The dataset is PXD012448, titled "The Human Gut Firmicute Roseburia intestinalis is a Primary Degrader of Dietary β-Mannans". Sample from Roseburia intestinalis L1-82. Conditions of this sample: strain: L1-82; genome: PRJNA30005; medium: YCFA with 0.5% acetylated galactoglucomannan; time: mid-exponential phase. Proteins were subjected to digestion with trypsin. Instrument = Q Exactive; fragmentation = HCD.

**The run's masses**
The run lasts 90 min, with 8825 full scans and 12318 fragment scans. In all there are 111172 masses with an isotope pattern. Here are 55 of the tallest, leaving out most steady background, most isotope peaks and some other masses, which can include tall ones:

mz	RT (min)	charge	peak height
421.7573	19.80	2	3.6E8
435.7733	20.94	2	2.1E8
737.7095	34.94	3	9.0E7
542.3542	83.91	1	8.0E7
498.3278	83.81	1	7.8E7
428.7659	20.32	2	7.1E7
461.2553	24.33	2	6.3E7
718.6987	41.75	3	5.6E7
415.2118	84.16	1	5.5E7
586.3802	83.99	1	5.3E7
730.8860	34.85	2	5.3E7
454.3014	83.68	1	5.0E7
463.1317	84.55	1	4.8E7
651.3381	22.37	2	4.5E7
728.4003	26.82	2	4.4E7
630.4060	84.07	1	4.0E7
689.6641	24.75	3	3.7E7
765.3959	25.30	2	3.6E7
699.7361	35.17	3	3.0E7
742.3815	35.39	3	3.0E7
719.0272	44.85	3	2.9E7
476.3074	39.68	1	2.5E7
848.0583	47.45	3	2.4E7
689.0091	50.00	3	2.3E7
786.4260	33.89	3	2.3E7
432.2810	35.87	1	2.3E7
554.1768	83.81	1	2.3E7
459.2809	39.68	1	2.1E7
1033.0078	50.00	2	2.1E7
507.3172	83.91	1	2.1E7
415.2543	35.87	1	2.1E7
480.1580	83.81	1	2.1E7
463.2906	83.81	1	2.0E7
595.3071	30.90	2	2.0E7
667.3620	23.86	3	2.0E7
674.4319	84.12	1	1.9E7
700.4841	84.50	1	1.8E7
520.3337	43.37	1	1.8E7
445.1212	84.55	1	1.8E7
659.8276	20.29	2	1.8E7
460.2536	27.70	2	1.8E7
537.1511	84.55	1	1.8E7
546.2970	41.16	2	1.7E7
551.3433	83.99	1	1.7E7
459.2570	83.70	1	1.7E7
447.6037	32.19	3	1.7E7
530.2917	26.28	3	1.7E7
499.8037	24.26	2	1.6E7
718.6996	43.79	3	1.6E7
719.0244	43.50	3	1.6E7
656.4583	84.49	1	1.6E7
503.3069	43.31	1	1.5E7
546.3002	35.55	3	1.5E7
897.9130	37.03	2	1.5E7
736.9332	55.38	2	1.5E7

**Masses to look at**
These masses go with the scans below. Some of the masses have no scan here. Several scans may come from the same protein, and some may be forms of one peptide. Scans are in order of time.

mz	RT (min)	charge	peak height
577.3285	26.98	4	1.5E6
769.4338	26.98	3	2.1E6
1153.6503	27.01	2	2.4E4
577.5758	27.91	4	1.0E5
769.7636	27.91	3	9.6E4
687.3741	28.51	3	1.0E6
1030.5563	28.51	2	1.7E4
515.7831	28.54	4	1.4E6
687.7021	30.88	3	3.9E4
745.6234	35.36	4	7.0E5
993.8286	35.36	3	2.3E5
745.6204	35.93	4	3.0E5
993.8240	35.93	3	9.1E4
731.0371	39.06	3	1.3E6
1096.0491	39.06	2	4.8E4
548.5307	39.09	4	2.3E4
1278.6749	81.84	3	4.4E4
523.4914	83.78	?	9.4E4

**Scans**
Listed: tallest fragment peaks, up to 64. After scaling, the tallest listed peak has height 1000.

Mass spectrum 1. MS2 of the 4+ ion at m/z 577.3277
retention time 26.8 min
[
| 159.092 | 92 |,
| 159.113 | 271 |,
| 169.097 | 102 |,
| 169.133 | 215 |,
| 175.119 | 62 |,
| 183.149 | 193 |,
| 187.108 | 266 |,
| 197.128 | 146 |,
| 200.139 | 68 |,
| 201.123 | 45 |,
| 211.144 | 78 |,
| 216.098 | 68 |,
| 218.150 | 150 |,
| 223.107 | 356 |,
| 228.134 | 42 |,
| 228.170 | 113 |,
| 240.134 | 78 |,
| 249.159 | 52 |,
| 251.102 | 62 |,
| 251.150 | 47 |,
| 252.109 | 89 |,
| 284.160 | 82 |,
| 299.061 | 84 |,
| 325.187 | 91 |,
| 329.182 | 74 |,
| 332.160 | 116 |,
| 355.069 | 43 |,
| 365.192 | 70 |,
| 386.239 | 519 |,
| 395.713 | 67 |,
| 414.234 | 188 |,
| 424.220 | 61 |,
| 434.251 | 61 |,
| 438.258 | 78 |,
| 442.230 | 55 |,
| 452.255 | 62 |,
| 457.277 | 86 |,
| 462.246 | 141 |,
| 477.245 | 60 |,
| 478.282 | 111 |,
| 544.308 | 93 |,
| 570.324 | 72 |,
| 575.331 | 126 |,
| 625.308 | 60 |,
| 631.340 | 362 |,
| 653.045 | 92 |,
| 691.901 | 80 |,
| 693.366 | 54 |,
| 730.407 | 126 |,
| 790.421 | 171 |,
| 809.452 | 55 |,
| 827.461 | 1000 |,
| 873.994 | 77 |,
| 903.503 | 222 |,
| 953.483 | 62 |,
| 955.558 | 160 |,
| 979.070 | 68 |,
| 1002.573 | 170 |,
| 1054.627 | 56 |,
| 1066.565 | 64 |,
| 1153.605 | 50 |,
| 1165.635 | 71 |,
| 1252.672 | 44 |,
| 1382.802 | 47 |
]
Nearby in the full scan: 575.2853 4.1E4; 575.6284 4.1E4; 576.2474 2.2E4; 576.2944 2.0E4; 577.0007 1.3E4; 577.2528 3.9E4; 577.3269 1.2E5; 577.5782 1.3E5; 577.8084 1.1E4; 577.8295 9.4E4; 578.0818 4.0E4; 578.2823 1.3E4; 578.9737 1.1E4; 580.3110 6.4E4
Peak identities:
218.150	y2 +AK
386.239	y4 +PA
457.277	y5 +A
544.308	y6 +S
631.340	y7 +S
730.407	y8 +V
827.461	y9 +P
414.234	y9^2
955.558	y10 +K
478.282	y10^2
1054.627	y11 +V
1382.802	y14 +TNI
691.901	y14^2
873.994	y17^2 +NHI
979.070	y19^2 +PI
653.045	y19^3
187.108	b2 +VS
1252.672	b11
200.139	y2-H2O
201.123	y2-NH3
809.452	y9-H2O
169.097	b2-H2O
332.160	b3-H2O
159.113	a2
169.133	int(PV-CO)
183.149	int(PI-CO)
197.128	int(PV)
211.144	int(PI)
216.098	int(TN)
223.107	int(SY-CO)
228.134	int(IN)
228.170	int(VK)
240.134	int(APA)
251.102	int(SY)
251.150	int(HI)
252.109	int(NH)
284.160	int(PVS)
325.187	int(PIN)
329.182	int(ITN)
365.192	int(INH)
442.230	int(PVSSA)
462.246	int(PINH)
575.331	int(PINHI)
Best candidate: VSYPINHITNIVKPVSSAPAAK
Probability correct: 99%
Not ruled out: none

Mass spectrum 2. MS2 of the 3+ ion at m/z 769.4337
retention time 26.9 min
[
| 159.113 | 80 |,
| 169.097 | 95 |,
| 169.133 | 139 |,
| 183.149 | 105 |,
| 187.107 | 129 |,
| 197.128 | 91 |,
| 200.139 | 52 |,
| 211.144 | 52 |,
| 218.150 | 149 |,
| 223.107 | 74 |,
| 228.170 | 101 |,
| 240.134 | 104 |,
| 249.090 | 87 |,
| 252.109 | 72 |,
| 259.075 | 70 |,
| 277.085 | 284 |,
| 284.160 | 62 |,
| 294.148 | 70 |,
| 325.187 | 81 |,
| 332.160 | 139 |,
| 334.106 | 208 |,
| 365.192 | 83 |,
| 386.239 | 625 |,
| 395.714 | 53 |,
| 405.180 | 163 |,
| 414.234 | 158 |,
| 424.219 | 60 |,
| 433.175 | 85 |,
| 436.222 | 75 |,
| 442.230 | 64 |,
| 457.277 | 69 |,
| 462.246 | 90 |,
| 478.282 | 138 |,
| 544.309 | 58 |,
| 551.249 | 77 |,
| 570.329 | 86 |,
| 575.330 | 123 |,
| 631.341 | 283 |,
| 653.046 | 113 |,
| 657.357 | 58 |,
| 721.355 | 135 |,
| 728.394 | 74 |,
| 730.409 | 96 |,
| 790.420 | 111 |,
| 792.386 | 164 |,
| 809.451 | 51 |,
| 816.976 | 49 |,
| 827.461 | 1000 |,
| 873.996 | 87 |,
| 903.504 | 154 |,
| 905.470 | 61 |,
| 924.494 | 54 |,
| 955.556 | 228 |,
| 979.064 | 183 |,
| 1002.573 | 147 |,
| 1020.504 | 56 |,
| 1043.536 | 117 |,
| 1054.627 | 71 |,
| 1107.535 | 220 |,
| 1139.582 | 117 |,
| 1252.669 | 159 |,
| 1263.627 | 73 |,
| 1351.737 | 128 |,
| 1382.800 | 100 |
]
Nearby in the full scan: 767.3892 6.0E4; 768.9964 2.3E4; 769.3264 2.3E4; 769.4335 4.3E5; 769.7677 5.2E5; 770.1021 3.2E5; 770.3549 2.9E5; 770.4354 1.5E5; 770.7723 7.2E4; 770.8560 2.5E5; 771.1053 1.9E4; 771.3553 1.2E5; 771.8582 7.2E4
The same neutral mass as scan 1, at another charge and at about the same time. Recurring here: that scan's y9^2, y10, y10^2, y11, y14, y17^2, y19^2 and y19^3.
Peak identities:
218.150	y2 +AK
386.239	y4 +PA
457.277	y5 +A
544.309	y6 +S
631.341	y7 +S
730.409	y8 +V
827.461	y9 +P
414.234	y9^2
955.556	y10 +K
478.282	y10^2
1054.627	y11 +V
1382.800	y14 +TNI
816.976	y16^2 +HI
873.996	y17^2 +N
979.064	y19^2 +PI
653.046	y19^3
187.107	b2 +VS
924.494	b8
1139.582	b10 +TN
1252.669	b11 +I
1351.737	b12 +V
200.139	y2-H2O
809.451	y9-H2O
169.097	b2-H2O
332.160	b3-H2O
159.113	a2
169.133	int(PV-CO)
183.149	int(PI-CO)
197.128	int(PV)
211.144	int(PI)
228.170	int(VK)
240.134	int(APA)
252.109	int(NH)
284.160	int(PVS)
325.187	int(PIN)
365.192	int(INH)
442.230	int(PVSSA)
462.246	int(PINH)
575.330	int(PINHI)
Best candidate: VSYPINHITNIVKPVSSAPAAK
Probability correct: 99%
Not ruled out: none
Another precursor seems to contribute: M[Oxidation]EGVSDIAGIDAAM[Oxidation]K [z=2] - b2 277.085, y2 294.148, b3 334.106, b4 433.175, y4 436.222, y5 551.249, y7 721.355, y8 792.386, y9 905.470, y10 1020.504, y11 1107.535, y13 1263.627

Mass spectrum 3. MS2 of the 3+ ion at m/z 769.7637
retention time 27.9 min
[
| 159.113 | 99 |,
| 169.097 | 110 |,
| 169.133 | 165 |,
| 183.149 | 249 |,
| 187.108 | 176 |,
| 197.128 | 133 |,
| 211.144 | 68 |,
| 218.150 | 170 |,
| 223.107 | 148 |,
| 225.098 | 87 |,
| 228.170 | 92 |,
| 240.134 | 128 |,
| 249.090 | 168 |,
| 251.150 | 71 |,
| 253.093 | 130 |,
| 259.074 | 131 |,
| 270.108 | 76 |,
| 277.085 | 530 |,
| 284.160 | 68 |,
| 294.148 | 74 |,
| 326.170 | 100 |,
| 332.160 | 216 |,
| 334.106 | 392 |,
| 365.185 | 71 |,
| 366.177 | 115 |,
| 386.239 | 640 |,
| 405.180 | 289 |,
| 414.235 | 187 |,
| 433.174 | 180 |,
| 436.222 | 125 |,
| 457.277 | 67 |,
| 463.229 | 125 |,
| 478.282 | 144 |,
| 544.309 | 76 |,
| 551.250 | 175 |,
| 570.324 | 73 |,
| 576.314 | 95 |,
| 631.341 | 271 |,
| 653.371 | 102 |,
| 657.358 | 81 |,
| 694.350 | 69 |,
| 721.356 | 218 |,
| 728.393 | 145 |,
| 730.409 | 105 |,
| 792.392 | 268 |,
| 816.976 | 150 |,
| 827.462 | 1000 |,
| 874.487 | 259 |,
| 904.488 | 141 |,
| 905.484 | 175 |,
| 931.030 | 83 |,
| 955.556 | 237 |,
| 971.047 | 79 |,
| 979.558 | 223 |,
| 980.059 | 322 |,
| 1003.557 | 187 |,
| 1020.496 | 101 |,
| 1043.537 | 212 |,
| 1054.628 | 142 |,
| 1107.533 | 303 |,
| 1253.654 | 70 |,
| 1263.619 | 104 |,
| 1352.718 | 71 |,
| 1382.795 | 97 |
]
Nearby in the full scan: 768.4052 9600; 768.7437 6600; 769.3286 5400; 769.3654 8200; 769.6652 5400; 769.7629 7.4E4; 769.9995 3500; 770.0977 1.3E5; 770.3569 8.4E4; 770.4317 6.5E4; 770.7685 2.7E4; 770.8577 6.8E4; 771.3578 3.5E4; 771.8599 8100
Relative to scan 1, this peptide measures about 0.99 Da heavier. The peaks in common include scan 1's y7, y8, y9, y9^2, y10, y10^2, y11 and y14. Shifted by that mass, divided by the ion's charge: scan 1's b11 to 1253.654, y17^2 to 874.487, y19^2 to 979.558, y19^3 to 653.371.
Peak identities:
218.150	y2 +AK
386.239	y4 +PA
457.277	y5 +A
544.309	y6 +S
631.341	y7 +S
730.409	y8 +V
827.462	y9 +P
414.235	y9^2
955.556	y10 +K
478.282	y10^2
1054.628	y11 +V
1382.795	y14 +TNI
816.976	y16^2 +HI
874.487	y17^2 +N[Deamidated]
931.030	y18^2 +I
979.558	y19^2 +P
653.371	y19^3
187.108	b2 +VS
1253.654	b11
1352.718	b12 +V
971.047	y19-NH3^2
169.097	b2-H2O
332.160	b3-H2O
159.113	a2
169.133	int(PV-CO)
183.149	int(PI-CO)
197.128	int(PV)
211.144	int(PI)
225.098	int(N[Deamidated]H-CO)
228.170	int(VK)
240.134	int(APA)
251.150	int(HI)
253.093	int(N[Deamidated]H)
284.160	int(PVS)
326.170	int(PIN[Deamidated])
366.177	int(IN[Deamidated]H)
463.229	int(PIN[Deamidated]H)
576.314	int(PIN[Deamidated]HI)
980.059	y19^2 13C
Best candidate: VSYPIN[Deamidated]HITNIVKPVSSAPAAK
Probability correct: 98%
Not ruled out: none

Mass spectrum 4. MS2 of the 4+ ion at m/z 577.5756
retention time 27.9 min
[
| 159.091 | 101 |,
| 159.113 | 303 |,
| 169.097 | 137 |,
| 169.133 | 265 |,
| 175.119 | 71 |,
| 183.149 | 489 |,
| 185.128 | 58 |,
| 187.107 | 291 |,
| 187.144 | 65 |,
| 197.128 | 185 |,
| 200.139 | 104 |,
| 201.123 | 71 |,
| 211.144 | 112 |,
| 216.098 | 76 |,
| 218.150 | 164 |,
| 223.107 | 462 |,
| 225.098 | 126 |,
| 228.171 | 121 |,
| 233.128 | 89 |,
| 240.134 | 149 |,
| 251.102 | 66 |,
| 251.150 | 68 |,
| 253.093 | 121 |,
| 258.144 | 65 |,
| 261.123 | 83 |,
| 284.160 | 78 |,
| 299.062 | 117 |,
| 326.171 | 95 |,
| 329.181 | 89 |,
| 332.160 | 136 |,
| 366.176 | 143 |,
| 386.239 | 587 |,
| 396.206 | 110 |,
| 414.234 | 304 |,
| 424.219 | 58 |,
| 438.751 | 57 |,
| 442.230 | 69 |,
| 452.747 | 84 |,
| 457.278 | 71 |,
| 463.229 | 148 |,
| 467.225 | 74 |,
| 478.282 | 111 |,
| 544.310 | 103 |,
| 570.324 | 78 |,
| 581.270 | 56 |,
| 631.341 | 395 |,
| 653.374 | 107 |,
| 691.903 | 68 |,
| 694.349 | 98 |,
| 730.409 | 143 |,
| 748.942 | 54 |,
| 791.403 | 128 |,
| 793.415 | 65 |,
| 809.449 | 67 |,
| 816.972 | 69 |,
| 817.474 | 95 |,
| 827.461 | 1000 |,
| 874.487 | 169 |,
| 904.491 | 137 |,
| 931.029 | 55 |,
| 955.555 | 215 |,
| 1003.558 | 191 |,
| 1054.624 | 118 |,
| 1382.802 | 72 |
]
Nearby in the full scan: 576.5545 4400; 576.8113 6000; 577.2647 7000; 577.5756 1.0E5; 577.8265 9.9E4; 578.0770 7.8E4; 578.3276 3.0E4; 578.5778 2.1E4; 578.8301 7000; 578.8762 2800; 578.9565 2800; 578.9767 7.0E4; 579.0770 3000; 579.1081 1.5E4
Same neutral mass as scan 3, at another charge and at about the same time. Shared peaks include that scan's y10, y10^2, y11, y14, y16^2, y17^2, y18^2 and y19^3.
Peak identities:
218.150	y2 +AK
386.239	y4 +PA
457.278	y5 +A
544.310	y6 +S
631.341	y7 +S
730.409	y8 +V
827.461	y9 +P
414.234	y9^2
955.555	y10 +K
478.282	y10^2
1054.624	y11 +V
1382.802	y14 +TNI
691.903	y14^2
816.972	y16^2 +HI
874.487	y17^2 +N[Deamidated]
931.029	y18^2 +I
653.374	y19^3 +P
187.107	b2 +VS
200.139	y2-H2O
201.123	y2-NH3
809.449	y9-H2O
169.097	b2-H2O
332.160	b3-H2O
159.113	a2
169.133	int(PV-CO)
183.149	int(PI-CO)
197.128	int(PV)
211.144	int(PI)
216.098	int(TN)
223.107	int(SY-CO)
225.098	int(N[Deamidated]H-CO)
228.171	int(VK)
233.128	int(YP-CO)
240.134	int(APA)
251.102	int(SY)
251.150	int(HI)
253.093	int(N[Deamidated]H)
261.123	int(YP)
284.160	int(PVS)
326.171	int(PIN[Deamidated])
329.181	int(ITN)
366.176	int(IN[Deamidated]H)
442.230	int(PVSSA)
463.229	int(PIN[Deamidated]H)
467.225	int(N[Deamidated]HIT)
817.474	y16^2 13C
Best candidate: VSYPIN[Deamidated]HITNIVKPVSSAPAAK
Probability correct: 90%
Not ruled out: none

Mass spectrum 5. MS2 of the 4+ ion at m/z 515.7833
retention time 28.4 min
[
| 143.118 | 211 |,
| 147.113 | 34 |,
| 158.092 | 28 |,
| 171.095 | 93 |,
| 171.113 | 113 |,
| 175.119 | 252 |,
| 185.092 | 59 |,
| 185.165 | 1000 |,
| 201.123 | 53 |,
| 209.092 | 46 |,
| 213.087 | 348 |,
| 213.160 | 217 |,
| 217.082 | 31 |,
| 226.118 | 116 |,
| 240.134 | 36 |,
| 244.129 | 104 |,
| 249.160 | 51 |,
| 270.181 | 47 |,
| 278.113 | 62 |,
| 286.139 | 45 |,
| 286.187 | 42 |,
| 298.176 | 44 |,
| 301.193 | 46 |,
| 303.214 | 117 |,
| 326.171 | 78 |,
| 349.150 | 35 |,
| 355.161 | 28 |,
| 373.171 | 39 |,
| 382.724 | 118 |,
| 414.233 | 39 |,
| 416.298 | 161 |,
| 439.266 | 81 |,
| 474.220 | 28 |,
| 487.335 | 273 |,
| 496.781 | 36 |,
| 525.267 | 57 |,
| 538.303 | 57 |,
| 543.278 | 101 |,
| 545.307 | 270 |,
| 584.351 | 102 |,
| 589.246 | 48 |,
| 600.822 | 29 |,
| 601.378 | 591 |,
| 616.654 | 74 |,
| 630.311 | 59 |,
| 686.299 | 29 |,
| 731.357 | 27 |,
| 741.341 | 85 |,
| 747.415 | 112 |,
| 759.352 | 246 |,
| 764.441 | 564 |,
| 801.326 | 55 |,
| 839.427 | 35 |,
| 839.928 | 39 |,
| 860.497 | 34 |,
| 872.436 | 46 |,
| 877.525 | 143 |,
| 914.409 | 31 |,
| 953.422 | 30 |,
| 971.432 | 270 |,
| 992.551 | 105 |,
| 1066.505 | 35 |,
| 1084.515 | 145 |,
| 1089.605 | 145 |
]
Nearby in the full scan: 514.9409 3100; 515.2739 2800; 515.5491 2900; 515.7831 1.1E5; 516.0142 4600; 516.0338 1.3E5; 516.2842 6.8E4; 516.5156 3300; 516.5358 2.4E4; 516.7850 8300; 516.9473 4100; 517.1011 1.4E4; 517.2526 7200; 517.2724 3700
Peak identities:
175.119	y1 +R
303.214	y2 +K
416.298	y3 +I
487.335	y4 +A
601.378	y5 +N
301.193	y5^2
764.441	y6 +Y
382.724	y6^2
877.525	y7 +I
439.266	y7^2
992.551	y8 +D
496.781	y8^2
1089.605	y9 +P
545.307	y9^2
839.427	y14^2
616.654	y16^3 +GL
213.160	b2 +VI
270.181	b3 +G
158.092	y1-NH3
286.187	y2-NH3
584.351	y5-NH3
747.415	y6-NH3
860.497	y7-NH3
600.822	y10-H2O^2
185.165	a2
143.118	int(IG-CO)
171.113	int(IG)
185.092	int(PD-CO)
213.087	int(PD)
217.082	int(ES)
244.129	int(DK)
278.113	int(YN)
286.139	int(GLD)
326.171	int(PDI)
349.150	int(YNA)
355.161	int(DKE-H2O)
373.171	int(DKE)
414.233	int(GLDK)
474.220	int(KESE)
839.928	y14^2 13C
Best candidate: VIGLDKESEPDIYNAIKR
Probability correct: 99%
Not ruled out: none

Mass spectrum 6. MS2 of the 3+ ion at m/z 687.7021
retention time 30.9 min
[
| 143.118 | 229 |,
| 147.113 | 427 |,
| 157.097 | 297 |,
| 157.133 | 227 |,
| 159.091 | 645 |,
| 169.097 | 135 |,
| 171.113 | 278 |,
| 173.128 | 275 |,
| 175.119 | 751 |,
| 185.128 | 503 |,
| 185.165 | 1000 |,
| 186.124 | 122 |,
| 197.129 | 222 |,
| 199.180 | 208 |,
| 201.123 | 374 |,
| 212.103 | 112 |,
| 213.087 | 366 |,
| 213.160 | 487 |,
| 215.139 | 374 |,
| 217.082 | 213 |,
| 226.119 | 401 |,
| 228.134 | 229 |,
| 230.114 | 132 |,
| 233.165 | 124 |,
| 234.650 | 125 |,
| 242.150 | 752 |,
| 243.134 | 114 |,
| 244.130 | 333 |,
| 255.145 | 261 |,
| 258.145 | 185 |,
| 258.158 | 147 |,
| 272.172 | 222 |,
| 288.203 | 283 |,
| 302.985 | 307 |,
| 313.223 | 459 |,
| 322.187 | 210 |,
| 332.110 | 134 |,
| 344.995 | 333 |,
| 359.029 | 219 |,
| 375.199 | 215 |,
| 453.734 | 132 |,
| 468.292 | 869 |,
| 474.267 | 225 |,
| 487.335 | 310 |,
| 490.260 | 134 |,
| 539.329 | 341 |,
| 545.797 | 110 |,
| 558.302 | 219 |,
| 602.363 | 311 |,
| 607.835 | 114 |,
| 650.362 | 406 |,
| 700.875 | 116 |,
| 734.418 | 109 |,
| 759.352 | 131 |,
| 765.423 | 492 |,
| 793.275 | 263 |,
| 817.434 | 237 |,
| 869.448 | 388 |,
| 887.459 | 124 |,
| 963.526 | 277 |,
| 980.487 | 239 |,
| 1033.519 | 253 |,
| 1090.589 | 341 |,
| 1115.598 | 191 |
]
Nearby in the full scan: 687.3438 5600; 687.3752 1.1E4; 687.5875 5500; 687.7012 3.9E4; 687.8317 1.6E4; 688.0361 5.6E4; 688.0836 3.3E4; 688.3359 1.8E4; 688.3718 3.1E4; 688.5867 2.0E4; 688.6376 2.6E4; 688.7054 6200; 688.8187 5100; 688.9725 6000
Relative to scan 5, the neutral mass is about 0.98 Da heavier. Recurring here: scan 5's b2, y1 and y4. Moved by the same mass, divided by the ion's charge: that scan's y5 to 602.363, y6 to 765.423, y9 to 1090.589, y9^2 to 545.797.
Peak identities:
175.119	y1 +R
487.335	y4 +AIK
602.363	y5 +N[Deamidated]
765.423	y6 +Y
1090.589	y9 +PDI
545.797	y9^2
213.160	b2 +VI
887.459	y15-H2O^2
185.165	a2
313.223	int(AIK)
Best candidate: VIGLDKESEPDIYN[Deamidated]AIKR
Probability correct: 90%
Not ruled out: none

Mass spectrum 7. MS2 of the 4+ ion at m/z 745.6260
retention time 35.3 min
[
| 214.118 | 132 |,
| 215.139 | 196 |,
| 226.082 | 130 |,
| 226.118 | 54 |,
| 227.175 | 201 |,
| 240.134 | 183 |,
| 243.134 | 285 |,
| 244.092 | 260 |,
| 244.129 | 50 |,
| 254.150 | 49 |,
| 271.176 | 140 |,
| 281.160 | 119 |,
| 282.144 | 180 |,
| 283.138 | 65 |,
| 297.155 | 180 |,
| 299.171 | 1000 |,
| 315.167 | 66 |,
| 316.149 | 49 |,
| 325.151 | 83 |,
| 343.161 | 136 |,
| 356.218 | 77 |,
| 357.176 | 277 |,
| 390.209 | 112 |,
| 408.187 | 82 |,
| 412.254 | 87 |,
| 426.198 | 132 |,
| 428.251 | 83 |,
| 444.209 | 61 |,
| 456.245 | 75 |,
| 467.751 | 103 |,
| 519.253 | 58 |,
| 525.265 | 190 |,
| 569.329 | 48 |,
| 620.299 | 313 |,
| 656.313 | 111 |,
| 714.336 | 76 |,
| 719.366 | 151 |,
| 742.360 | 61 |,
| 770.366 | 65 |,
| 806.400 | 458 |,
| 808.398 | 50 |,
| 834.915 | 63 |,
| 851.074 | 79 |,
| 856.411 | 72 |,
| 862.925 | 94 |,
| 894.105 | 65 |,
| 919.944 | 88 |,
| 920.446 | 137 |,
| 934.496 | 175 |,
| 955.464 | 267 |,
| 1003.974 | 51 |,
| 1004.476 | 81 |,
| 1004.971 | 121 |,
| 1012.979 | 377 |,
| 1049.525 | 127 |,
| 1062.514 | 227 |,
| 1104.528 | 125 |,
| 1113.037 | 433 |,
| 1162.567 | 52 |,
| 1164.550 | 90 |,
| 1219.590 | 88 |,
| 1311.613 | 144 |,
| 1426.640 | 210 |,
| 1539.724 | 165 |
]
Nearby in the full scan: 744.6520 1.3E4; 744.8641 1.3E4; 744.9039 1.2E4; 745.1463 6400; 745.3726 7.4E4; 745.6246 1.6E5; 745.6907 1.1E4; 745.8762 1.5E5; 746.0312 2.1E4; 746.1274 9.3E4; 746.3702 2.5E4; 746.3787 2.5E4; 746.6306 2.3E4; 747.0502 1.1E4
Peak identities:
390.209	y3 +NTR
519.253	y4 +E
620.299	y5 +T
719.366	y6 +V
806.400	y7 +S
934.496	y8 +K
467.751	y8^2
1049.525	y9 +D
525.265	y9^2
1164.550	y10 +D
1311.613	y11 +F
656.313	y11^2
1426.640	y12 +D
1539.724	y13 +I
770.366	y13^2
862.925	y15^2 +GK
919.944	y16^2 +N
955.464	y17^2 +A
1012.979	y18^2 +D
1062.514	y19^2 +V
1113.037	y20^2 +T
742.360	y20^3
1162.567	y21^2 +V
1219.590	y22^2 +N
856.411	y23^3 +E
894.105	y24^3 +L
299.171	b3 +NAL
412.254	b4 +L
1003.974	y18-H2O^2
1104.528	y20-NH3^2
281.160	b3-H2O
282.144	b3-NH3
271.176	a3
214.118	int(NV)
215.139	int(LE-CO)
226.082	int(EN-H2O)
227.175	int(LL)
243.134	int(LE)
244.092	int(EN)
244.129	int(DK)
297.155	int(NVT-H2O)
315.167	int(NVT)
316.149	int(TVD)
325.151	int(ENV-H2O)
343.161	int(ENV)
356.218	int(LLE)
357.176	int(LEN)
444.209	int(ENVT)
456.245	int(LENV)
920.446	y16^2 13C
1004.476	y18-H2O^2 13C
1004.971	y18-H2O^2 13C2
Best candidate: NALLENVTVDANGKIDFDDKSVTENTR with an M+1 precursor
Probability correct: 99%
Not ruled out: none

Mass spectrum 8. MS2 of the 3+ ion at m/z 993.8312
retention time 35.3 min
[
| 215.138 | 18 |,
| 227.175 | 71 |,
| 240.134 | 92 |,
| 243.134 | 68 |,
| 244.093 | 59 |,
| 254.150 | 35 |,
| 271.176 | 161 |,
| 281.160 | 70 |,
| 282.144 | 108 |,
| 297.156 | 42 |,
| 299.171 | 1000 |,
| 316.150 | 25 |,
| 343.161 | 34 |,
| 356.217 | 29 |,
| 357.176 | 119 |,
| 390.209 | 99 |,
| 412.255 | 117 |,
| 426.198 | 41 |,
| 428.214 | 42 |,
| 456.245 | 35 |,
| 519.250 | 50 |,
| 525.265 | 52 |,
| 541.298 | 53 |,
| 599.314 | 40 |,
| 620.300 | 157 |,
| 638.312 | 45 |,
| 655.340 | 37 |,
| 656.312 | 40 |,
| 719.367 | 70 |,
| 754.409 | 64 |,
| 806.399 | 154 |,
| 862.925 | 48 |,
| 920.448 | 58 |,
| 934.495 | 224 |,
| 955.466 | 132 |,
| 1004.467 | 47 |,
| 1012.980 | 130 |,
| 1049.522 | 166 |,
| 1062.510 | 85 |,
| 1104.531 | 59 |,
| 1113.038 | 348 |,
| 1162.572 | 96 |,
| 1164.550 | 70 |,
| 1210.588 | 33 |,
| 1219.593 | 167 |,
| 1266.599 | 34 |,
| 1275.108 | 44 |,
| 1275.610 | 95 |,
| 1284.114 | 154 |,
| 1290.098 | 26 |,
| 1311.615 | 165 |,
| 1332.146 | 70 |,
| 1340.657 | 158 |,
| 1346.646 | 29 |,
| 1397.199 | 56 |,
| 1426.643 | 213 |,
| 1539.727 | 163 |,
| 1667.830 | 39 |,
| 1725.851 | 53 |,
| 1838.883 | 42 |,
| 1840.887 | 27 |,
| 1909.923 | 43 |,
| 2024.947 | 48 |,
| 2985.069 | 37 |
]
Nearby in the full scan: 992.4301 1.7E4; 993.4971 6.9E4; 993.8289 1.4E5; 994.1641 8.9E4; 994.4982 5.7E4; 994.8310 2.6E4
Peak identities:
390.209	y3 +NTR
519.250	y4 +E
620.300	y5 +T
719.367	y6 +V
806.399	y7 +S
934.495	y8 +K
1049.522	y9 +D
525.265	y9^2
1164.550	y10 +D
1311.615	y11 +F
656.312	y11^2
1426.643	y12 +D
1539.727	y13 +I
862.925	y15^2 +GK
1838.883	y16 +N
1909.923	y17 +A
955.466	y17^2
2024.947	y18 +D
1012.980	y18^2
1062.510	y19^2 +V
1113.038	y20^2 +T
1162.572	y21^2 +V
1219.593	y22^2 +N
1284.114	y23^2 +E
1340.657	y24^2 +L
1397.199	y25^2 +L
299.171	b3 +NAL
412.255	b4 +L
541.298	b5 +E
655.340	b6 +N
754.409	b7 +V
1004.467	y18-NH3^2
1104.531	y20-NH3^2
1210.588	y22-H2O^2
1275.108	y23-H2O^2
1275.610	y23-NH3^2
1332.146	y24-NH3^2
281.160	b3-H2O
282.144	b3-NH3
638.312	b6-NH3
271.176	a3
215.138	int(LE-CO)
227.175	int(LL)
243.134	int(LE)
244.093	int(EN)
316.150	int(TVD)
343.161	int(ENV)
356.217	int(LLE)
357.176	int(LEN)
456.245	int(LENV)
Best candidate: NALLENVTVDANGKIDFDDKSVTENTR with an M+1 precursor
Probability correct: 99%
Not ruled out: none

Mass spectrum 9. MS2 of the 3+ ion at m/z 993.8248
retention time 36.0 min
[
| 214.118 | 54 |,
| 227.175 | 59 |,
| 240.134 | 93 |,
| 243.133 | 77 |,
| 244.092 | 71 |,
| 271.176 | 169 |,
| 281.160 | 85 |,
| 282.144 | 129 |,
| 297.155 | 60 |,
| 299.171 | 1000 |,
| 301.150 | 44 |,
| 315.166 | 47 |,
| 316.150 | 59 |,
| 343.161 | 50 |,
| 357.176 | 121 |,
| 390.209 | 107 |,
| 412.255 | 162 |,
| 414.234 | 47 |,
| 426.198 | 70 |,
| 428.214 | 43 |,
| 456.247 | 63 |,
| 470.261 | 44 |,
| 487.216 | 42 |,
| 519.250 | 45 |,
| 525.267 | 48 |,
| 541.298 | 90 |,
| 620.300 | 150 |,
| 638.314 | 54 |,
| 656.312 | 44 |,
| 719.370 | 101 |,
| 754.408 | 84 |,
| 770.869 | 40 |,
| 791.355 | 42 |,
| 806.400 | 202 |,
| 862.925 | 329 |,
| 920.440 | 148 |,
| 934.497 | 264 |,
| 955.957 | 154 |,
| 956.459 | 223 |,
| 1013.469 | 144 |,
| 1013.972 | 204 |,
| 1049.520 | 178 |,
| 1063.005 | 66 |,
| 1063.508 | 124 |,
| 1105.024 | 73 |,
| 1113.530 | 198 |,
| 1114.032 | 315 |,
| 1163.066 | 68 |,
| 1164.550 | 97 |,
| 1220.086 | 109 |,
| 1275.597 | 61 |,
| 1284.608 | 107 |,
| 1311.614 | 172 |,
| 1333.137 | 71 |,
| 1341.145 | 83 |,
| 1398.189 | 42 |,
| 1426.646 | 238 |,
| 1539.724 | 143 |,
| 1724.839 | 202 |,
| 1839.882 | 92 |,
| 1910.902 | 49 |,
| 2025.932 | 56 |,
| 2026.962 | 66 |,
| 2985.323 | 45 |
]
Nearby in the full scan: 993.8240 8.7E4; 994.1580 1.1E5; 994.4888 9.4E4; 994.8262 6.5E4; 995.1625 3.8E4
Peak identities:
390.209	y3 +NTR
519.250	y4 +E
620.300	y5 +T
719.370	y6 +V
806.400	y7 +S
934.497	y8 +K
1049.520	y9 +D
525.267	y9^2
1164.550	y10 +D
1311.614	y11 +F
656.312	y11^2
1426.646	y12 +D
1539.724	y13 +I
1724.839	y15 +GK
862.925	y15^2
1839.882	y16 +N[Deamidated]
920.440	y16^2
1910.902	y17 +A
955.957	y17^2
2025.932	y18 +D
1013.469	y18^2
1063.005	y19^2 +V
1113.530	y20^2 +T
1163.066	y21^2 +V
1220.086	y22^2 +N
1284.608	y23^2 +E
1341.145	y24^2 +L
299.171	b3 +NAL
412.255	b4 +L
541.298	b5 +E
754.408	b7 +NV
1105.024	y20-NH3^2
1275.597	y23-H2O^2
281.160	b3-H2O
282.144	b3-NH3
638.314	b6-NH3
271.176	a3
214.118	int(NV)
227.175	int(LL)
243.133	int(LE)
244.092	int(EN)
297.155	int(NVT-H2O)
301.150	int(N[Deamidated]GK)
315.166	int(NVT)
316.150	int(TVD)
343.161	int(ENV)
357.176	int(LEN)
414.234	int(NVTV)
456.247	int(LENV)
470.261	int(LLEN)
956.459	y17^2 13C
1013.972	y18^2 13C
1063.508	y19^2 13C
1114.032	y20^2 13C
Best candidate: NALLENVTVDAN[Deamidated]GKIDFDDKSVTENTR
Probability correct: 99%
Not ruled out: none

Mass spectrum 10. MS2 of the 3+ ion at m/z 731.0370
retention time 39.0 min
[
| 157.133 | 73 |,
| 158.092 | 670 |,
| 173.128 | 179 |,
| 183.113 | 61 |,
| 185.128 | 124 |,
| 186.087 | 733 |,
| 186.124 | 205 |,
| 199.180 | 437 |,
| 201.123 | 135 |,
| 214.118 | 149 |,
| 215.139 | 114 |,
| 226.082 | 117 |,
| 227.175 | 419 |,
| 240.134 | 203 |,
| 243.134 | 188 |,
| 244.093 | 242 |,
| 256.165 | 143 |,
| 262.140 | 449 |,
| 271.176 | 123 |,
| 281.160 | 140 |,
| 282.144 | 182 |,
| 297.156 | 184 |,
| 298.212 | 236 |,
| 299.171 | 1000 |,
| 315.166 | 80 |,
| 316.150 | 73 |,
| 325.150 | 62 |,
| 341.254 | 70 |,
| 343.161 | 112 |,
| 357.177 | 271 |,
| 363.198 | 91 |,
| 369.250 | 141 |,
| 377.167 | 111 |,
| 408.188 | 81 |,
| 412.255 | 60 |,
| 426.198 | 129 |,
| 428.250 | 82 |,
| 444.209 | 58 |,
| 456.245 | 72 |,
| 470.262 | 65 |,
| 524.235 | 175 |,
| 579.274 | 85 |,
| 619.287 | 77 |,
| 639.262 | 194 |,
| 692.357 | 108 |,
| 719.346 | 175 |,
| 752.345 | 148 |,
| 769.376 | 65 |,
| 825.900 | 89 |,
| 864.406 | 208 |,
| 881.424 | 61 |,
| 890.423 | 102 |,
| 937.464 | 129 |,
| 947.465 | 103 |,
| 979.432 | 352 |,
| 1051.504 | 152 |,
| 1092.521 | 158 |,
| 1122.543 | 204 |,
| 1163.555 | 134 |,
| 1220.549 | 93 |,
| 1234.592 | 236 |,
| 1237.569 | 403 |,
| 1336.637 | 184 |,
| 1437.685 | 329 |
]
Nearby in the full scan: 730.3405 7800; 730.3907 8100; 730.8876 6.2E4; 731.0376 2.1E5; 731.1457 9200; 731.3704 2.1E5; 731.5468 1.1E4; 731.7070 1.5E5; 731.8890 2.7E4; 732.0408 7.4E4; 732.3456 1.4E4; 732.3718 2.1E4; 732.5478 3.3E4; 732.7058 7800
Against scan 9, the neutral mass is about 788.36 Da lighter. The peaks in common include that scan's b3 and b4. Shifted by that mass, divided by the ion's charge: scan 9's y16 to 1051.504 (y9 here), y17 to 1122.543 (y10 here), y18 to 1237.569 (y11 here), y18^2 to 619.287 (y11^2 here), y20^2 to 719.346 (y13^2 here).
Peak identities:
262.140	y2 +DK
377.167	y3 +D
524.235	y4 +F
639.262	y5 +D
752.345	y6 +I
937.464	y8 +GK
1051.504	y9 +N
1122.543	y10 +A
1237.569	y11 +D
619.287	y11^2
1336.637	y12 +V
1437.685	y13 +T
719.346	y13^2
825.900	y15^2 +NV
890.423	y16^2 +E
186.087	b2 +NA
299.171	b3 +L
412.255	b4 +L
1220.549	y11-NH3
881.424	y16-H2O^2
281.160	b3-H2O
282.144	b3-NH3
158.092	a2
271.176	a3
157.133	int(AL-CO)
173.128	int(VT-CO)
183.113	int(VT-H2O)
185.128	int(AL)
186.124	int(GK)
199.180	int(LL-CO)
201.123	int(VT)
214.118	int(NV)
215.139	int(LE-CO)
226.082	int(EN-H2O)
227.175	int(LL)
243.134	int(LE)
244.093	int(EN)
297.156	int(NVT-H2O)
298.212	int(ALL)
315.166	int(NVT)
316.150	int(TVD)
325.150	int(ENV-H2O)
343.161	int(ENV)
357.177	int(LEN)
444.209	int(ENVT)
456.245	int(LENV)
470.262	int(LLEN)
Best candidate: NALLENVTVDANGKIDFDDK
Probability correct: 99%
Not ruled out: none

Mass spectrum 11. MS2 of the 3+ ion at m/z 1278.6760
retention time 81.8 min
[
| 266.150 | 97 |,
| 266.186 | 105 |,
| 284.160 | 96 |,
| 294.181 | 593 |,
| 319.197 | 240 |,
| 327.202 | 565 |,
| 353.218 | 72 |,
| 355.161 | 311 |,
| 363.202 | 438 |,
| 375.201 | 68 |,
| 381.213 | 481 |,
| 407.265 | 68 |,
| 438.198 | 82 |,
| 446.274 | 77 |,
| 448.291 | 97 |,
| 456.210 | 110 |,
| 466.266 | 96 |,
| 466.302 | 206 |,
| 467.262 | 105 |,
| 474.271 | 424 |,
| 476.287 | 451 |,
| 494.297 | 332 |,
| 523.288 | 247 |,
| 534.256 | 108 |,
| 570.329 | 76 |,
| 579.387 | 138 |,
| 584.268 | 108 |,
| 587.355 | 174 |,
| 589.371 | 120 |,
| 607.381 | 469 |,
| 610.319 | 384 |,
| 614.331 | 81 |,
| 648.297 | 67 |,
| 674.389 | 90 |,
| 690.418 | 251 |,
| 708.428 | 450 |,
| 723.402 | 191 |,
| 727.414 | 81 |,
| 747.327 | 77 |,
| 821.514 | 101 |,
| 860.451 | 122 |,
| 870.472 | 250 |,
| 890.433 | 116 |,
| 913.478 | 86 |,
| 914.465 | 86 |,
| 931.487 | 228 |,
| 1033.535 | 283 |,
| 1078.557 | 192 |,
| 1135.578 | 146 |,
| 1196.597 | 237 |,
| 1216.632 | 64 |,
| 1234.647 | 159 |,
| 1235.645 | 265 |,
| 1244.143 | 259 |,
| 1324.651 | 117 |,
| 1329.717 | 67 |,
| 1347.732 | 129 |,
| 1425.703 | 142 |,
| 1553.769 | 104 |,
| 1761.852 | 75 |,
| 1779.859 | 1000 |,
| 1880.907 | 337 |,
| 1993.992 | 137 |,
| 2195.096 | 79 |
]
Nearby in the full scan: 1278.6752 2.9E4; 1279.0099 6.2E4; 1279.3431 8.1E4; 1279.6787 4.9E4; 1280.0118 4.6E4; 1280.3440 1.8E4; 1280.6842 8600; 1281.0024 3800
Peak identities:
319.197	y3 +TAK
466.266	y4 +F
523.288	y5 +G
610.319	y6 +S
723.402	y7 +L
870.472	y8 +F
1033.535	y9 +Y
1196.597	y10 +Y
1324.651	y11 +Q
1425.703	y12 +T
1553.769	y13 +Q
1779.859	y15 +PE
890.433	y15^2
1880.907	y16 +T
1993.992	y17 +L
1244.143	y22^2
327.202	b3 +NVI
474.271	b4 +F
587.355	b5 +L
674.389	b6 +S
860.451	b8 +AD
931.487	b9 +A
1078.557	b10 +F
1135.578	b11 +G
1234.647	b12 +V
1347.732	b13 +L
1761.852	y15-H2O
570.329	b5-NH3
727.414	b7-H2O
913.478	b9-H2O
914.465	b9-NH3
1216.632	b12-H2O
1329.717	b13-H2O
446.274	a4
266.150	int(PVS-H2O)
284.160	int(PVS)
294.181	int(PPV)
355.161	int(PEQ)
375.201	int(AFGV)
381.213	int(PPVS)
407.265	int(VLPP)
456.210	int(TPEQ)
494.297	int(PPVSI)
584.268	int(PEQTQ)
607.381	int(PPVSIL)
747.327	int(PEQTQY)
Best candidate: NVIFLSADAFGVLPPVSILTPEQTQYYFLSGFTAK
Probability correct: 99%
Not ruled out: none

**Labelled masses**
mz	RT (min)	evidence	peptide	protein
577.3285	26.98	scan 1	VSYPINHITNIVKPVSSAPAAK	pckA
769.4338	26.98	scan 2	VSYPINHITNIVKPVSSAPAAK	pckA
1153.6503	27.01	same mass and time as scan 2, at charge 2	VSYPINHITNIVKPVSSAPAAK	pckA
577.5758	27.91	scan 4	VSYPIN[Deamidated]HITNIVKPVSSAPAAK	pckA
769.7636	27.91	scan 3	VSYPIN[Deamidated]HITNIVKPVSSAPAAK	pckA
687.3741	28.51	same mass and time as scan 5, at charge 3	VIGLDKESEPDIYNAIKR	pckA
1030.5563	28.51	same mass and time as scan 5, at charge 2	VIGLDKESEPDIYNAIKR	pckA
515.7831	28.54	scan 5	VIGLDKESEPDIYNAIKR	pckA
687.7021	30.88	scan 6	VIGLDKESEPDIYN[Deamidated]AIKR	pckA
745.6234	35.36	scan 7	NALLENVTVDANGKIDFDDKSVTENTR with an M+1 precursor	pckA
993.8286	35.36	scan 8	NALLENVTVDANGKIDFDDKSVTENTR with an M+1 precursor	pckA
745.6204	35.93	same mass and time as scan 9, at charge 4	NALLENVTVDAN[Deamidated]GKIDFDDKSVTENTR	pckA
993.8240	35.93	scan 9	NALLENVTVDAN[Deamidated]GKIDFDDKSVTENTR	pckA
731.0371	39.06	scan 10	NALLENVTVDANGKIDFDDK	pckA
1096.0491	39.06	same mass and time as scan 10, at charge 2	NALLENVTVDANGKIDFDDK	pckA
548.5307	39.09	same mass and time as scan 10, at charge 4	NALLENVTVDANGKIDFDDK	pckA
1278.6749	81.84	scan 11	NVIFLSADAFGVLPPVSILTPEQTQYYFLSGFTAK	pckA
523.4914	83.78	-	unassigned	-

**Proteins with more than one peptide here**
- Scans 1, 2, 3, 4, 5, 6, 7, 8, 9, 10 and 11: 5 peptides of Phosphoenolpyruvate carboxykinase (ATP) (pckA, C7GDF5). These scans cover residues 283-384 of its 534 residues.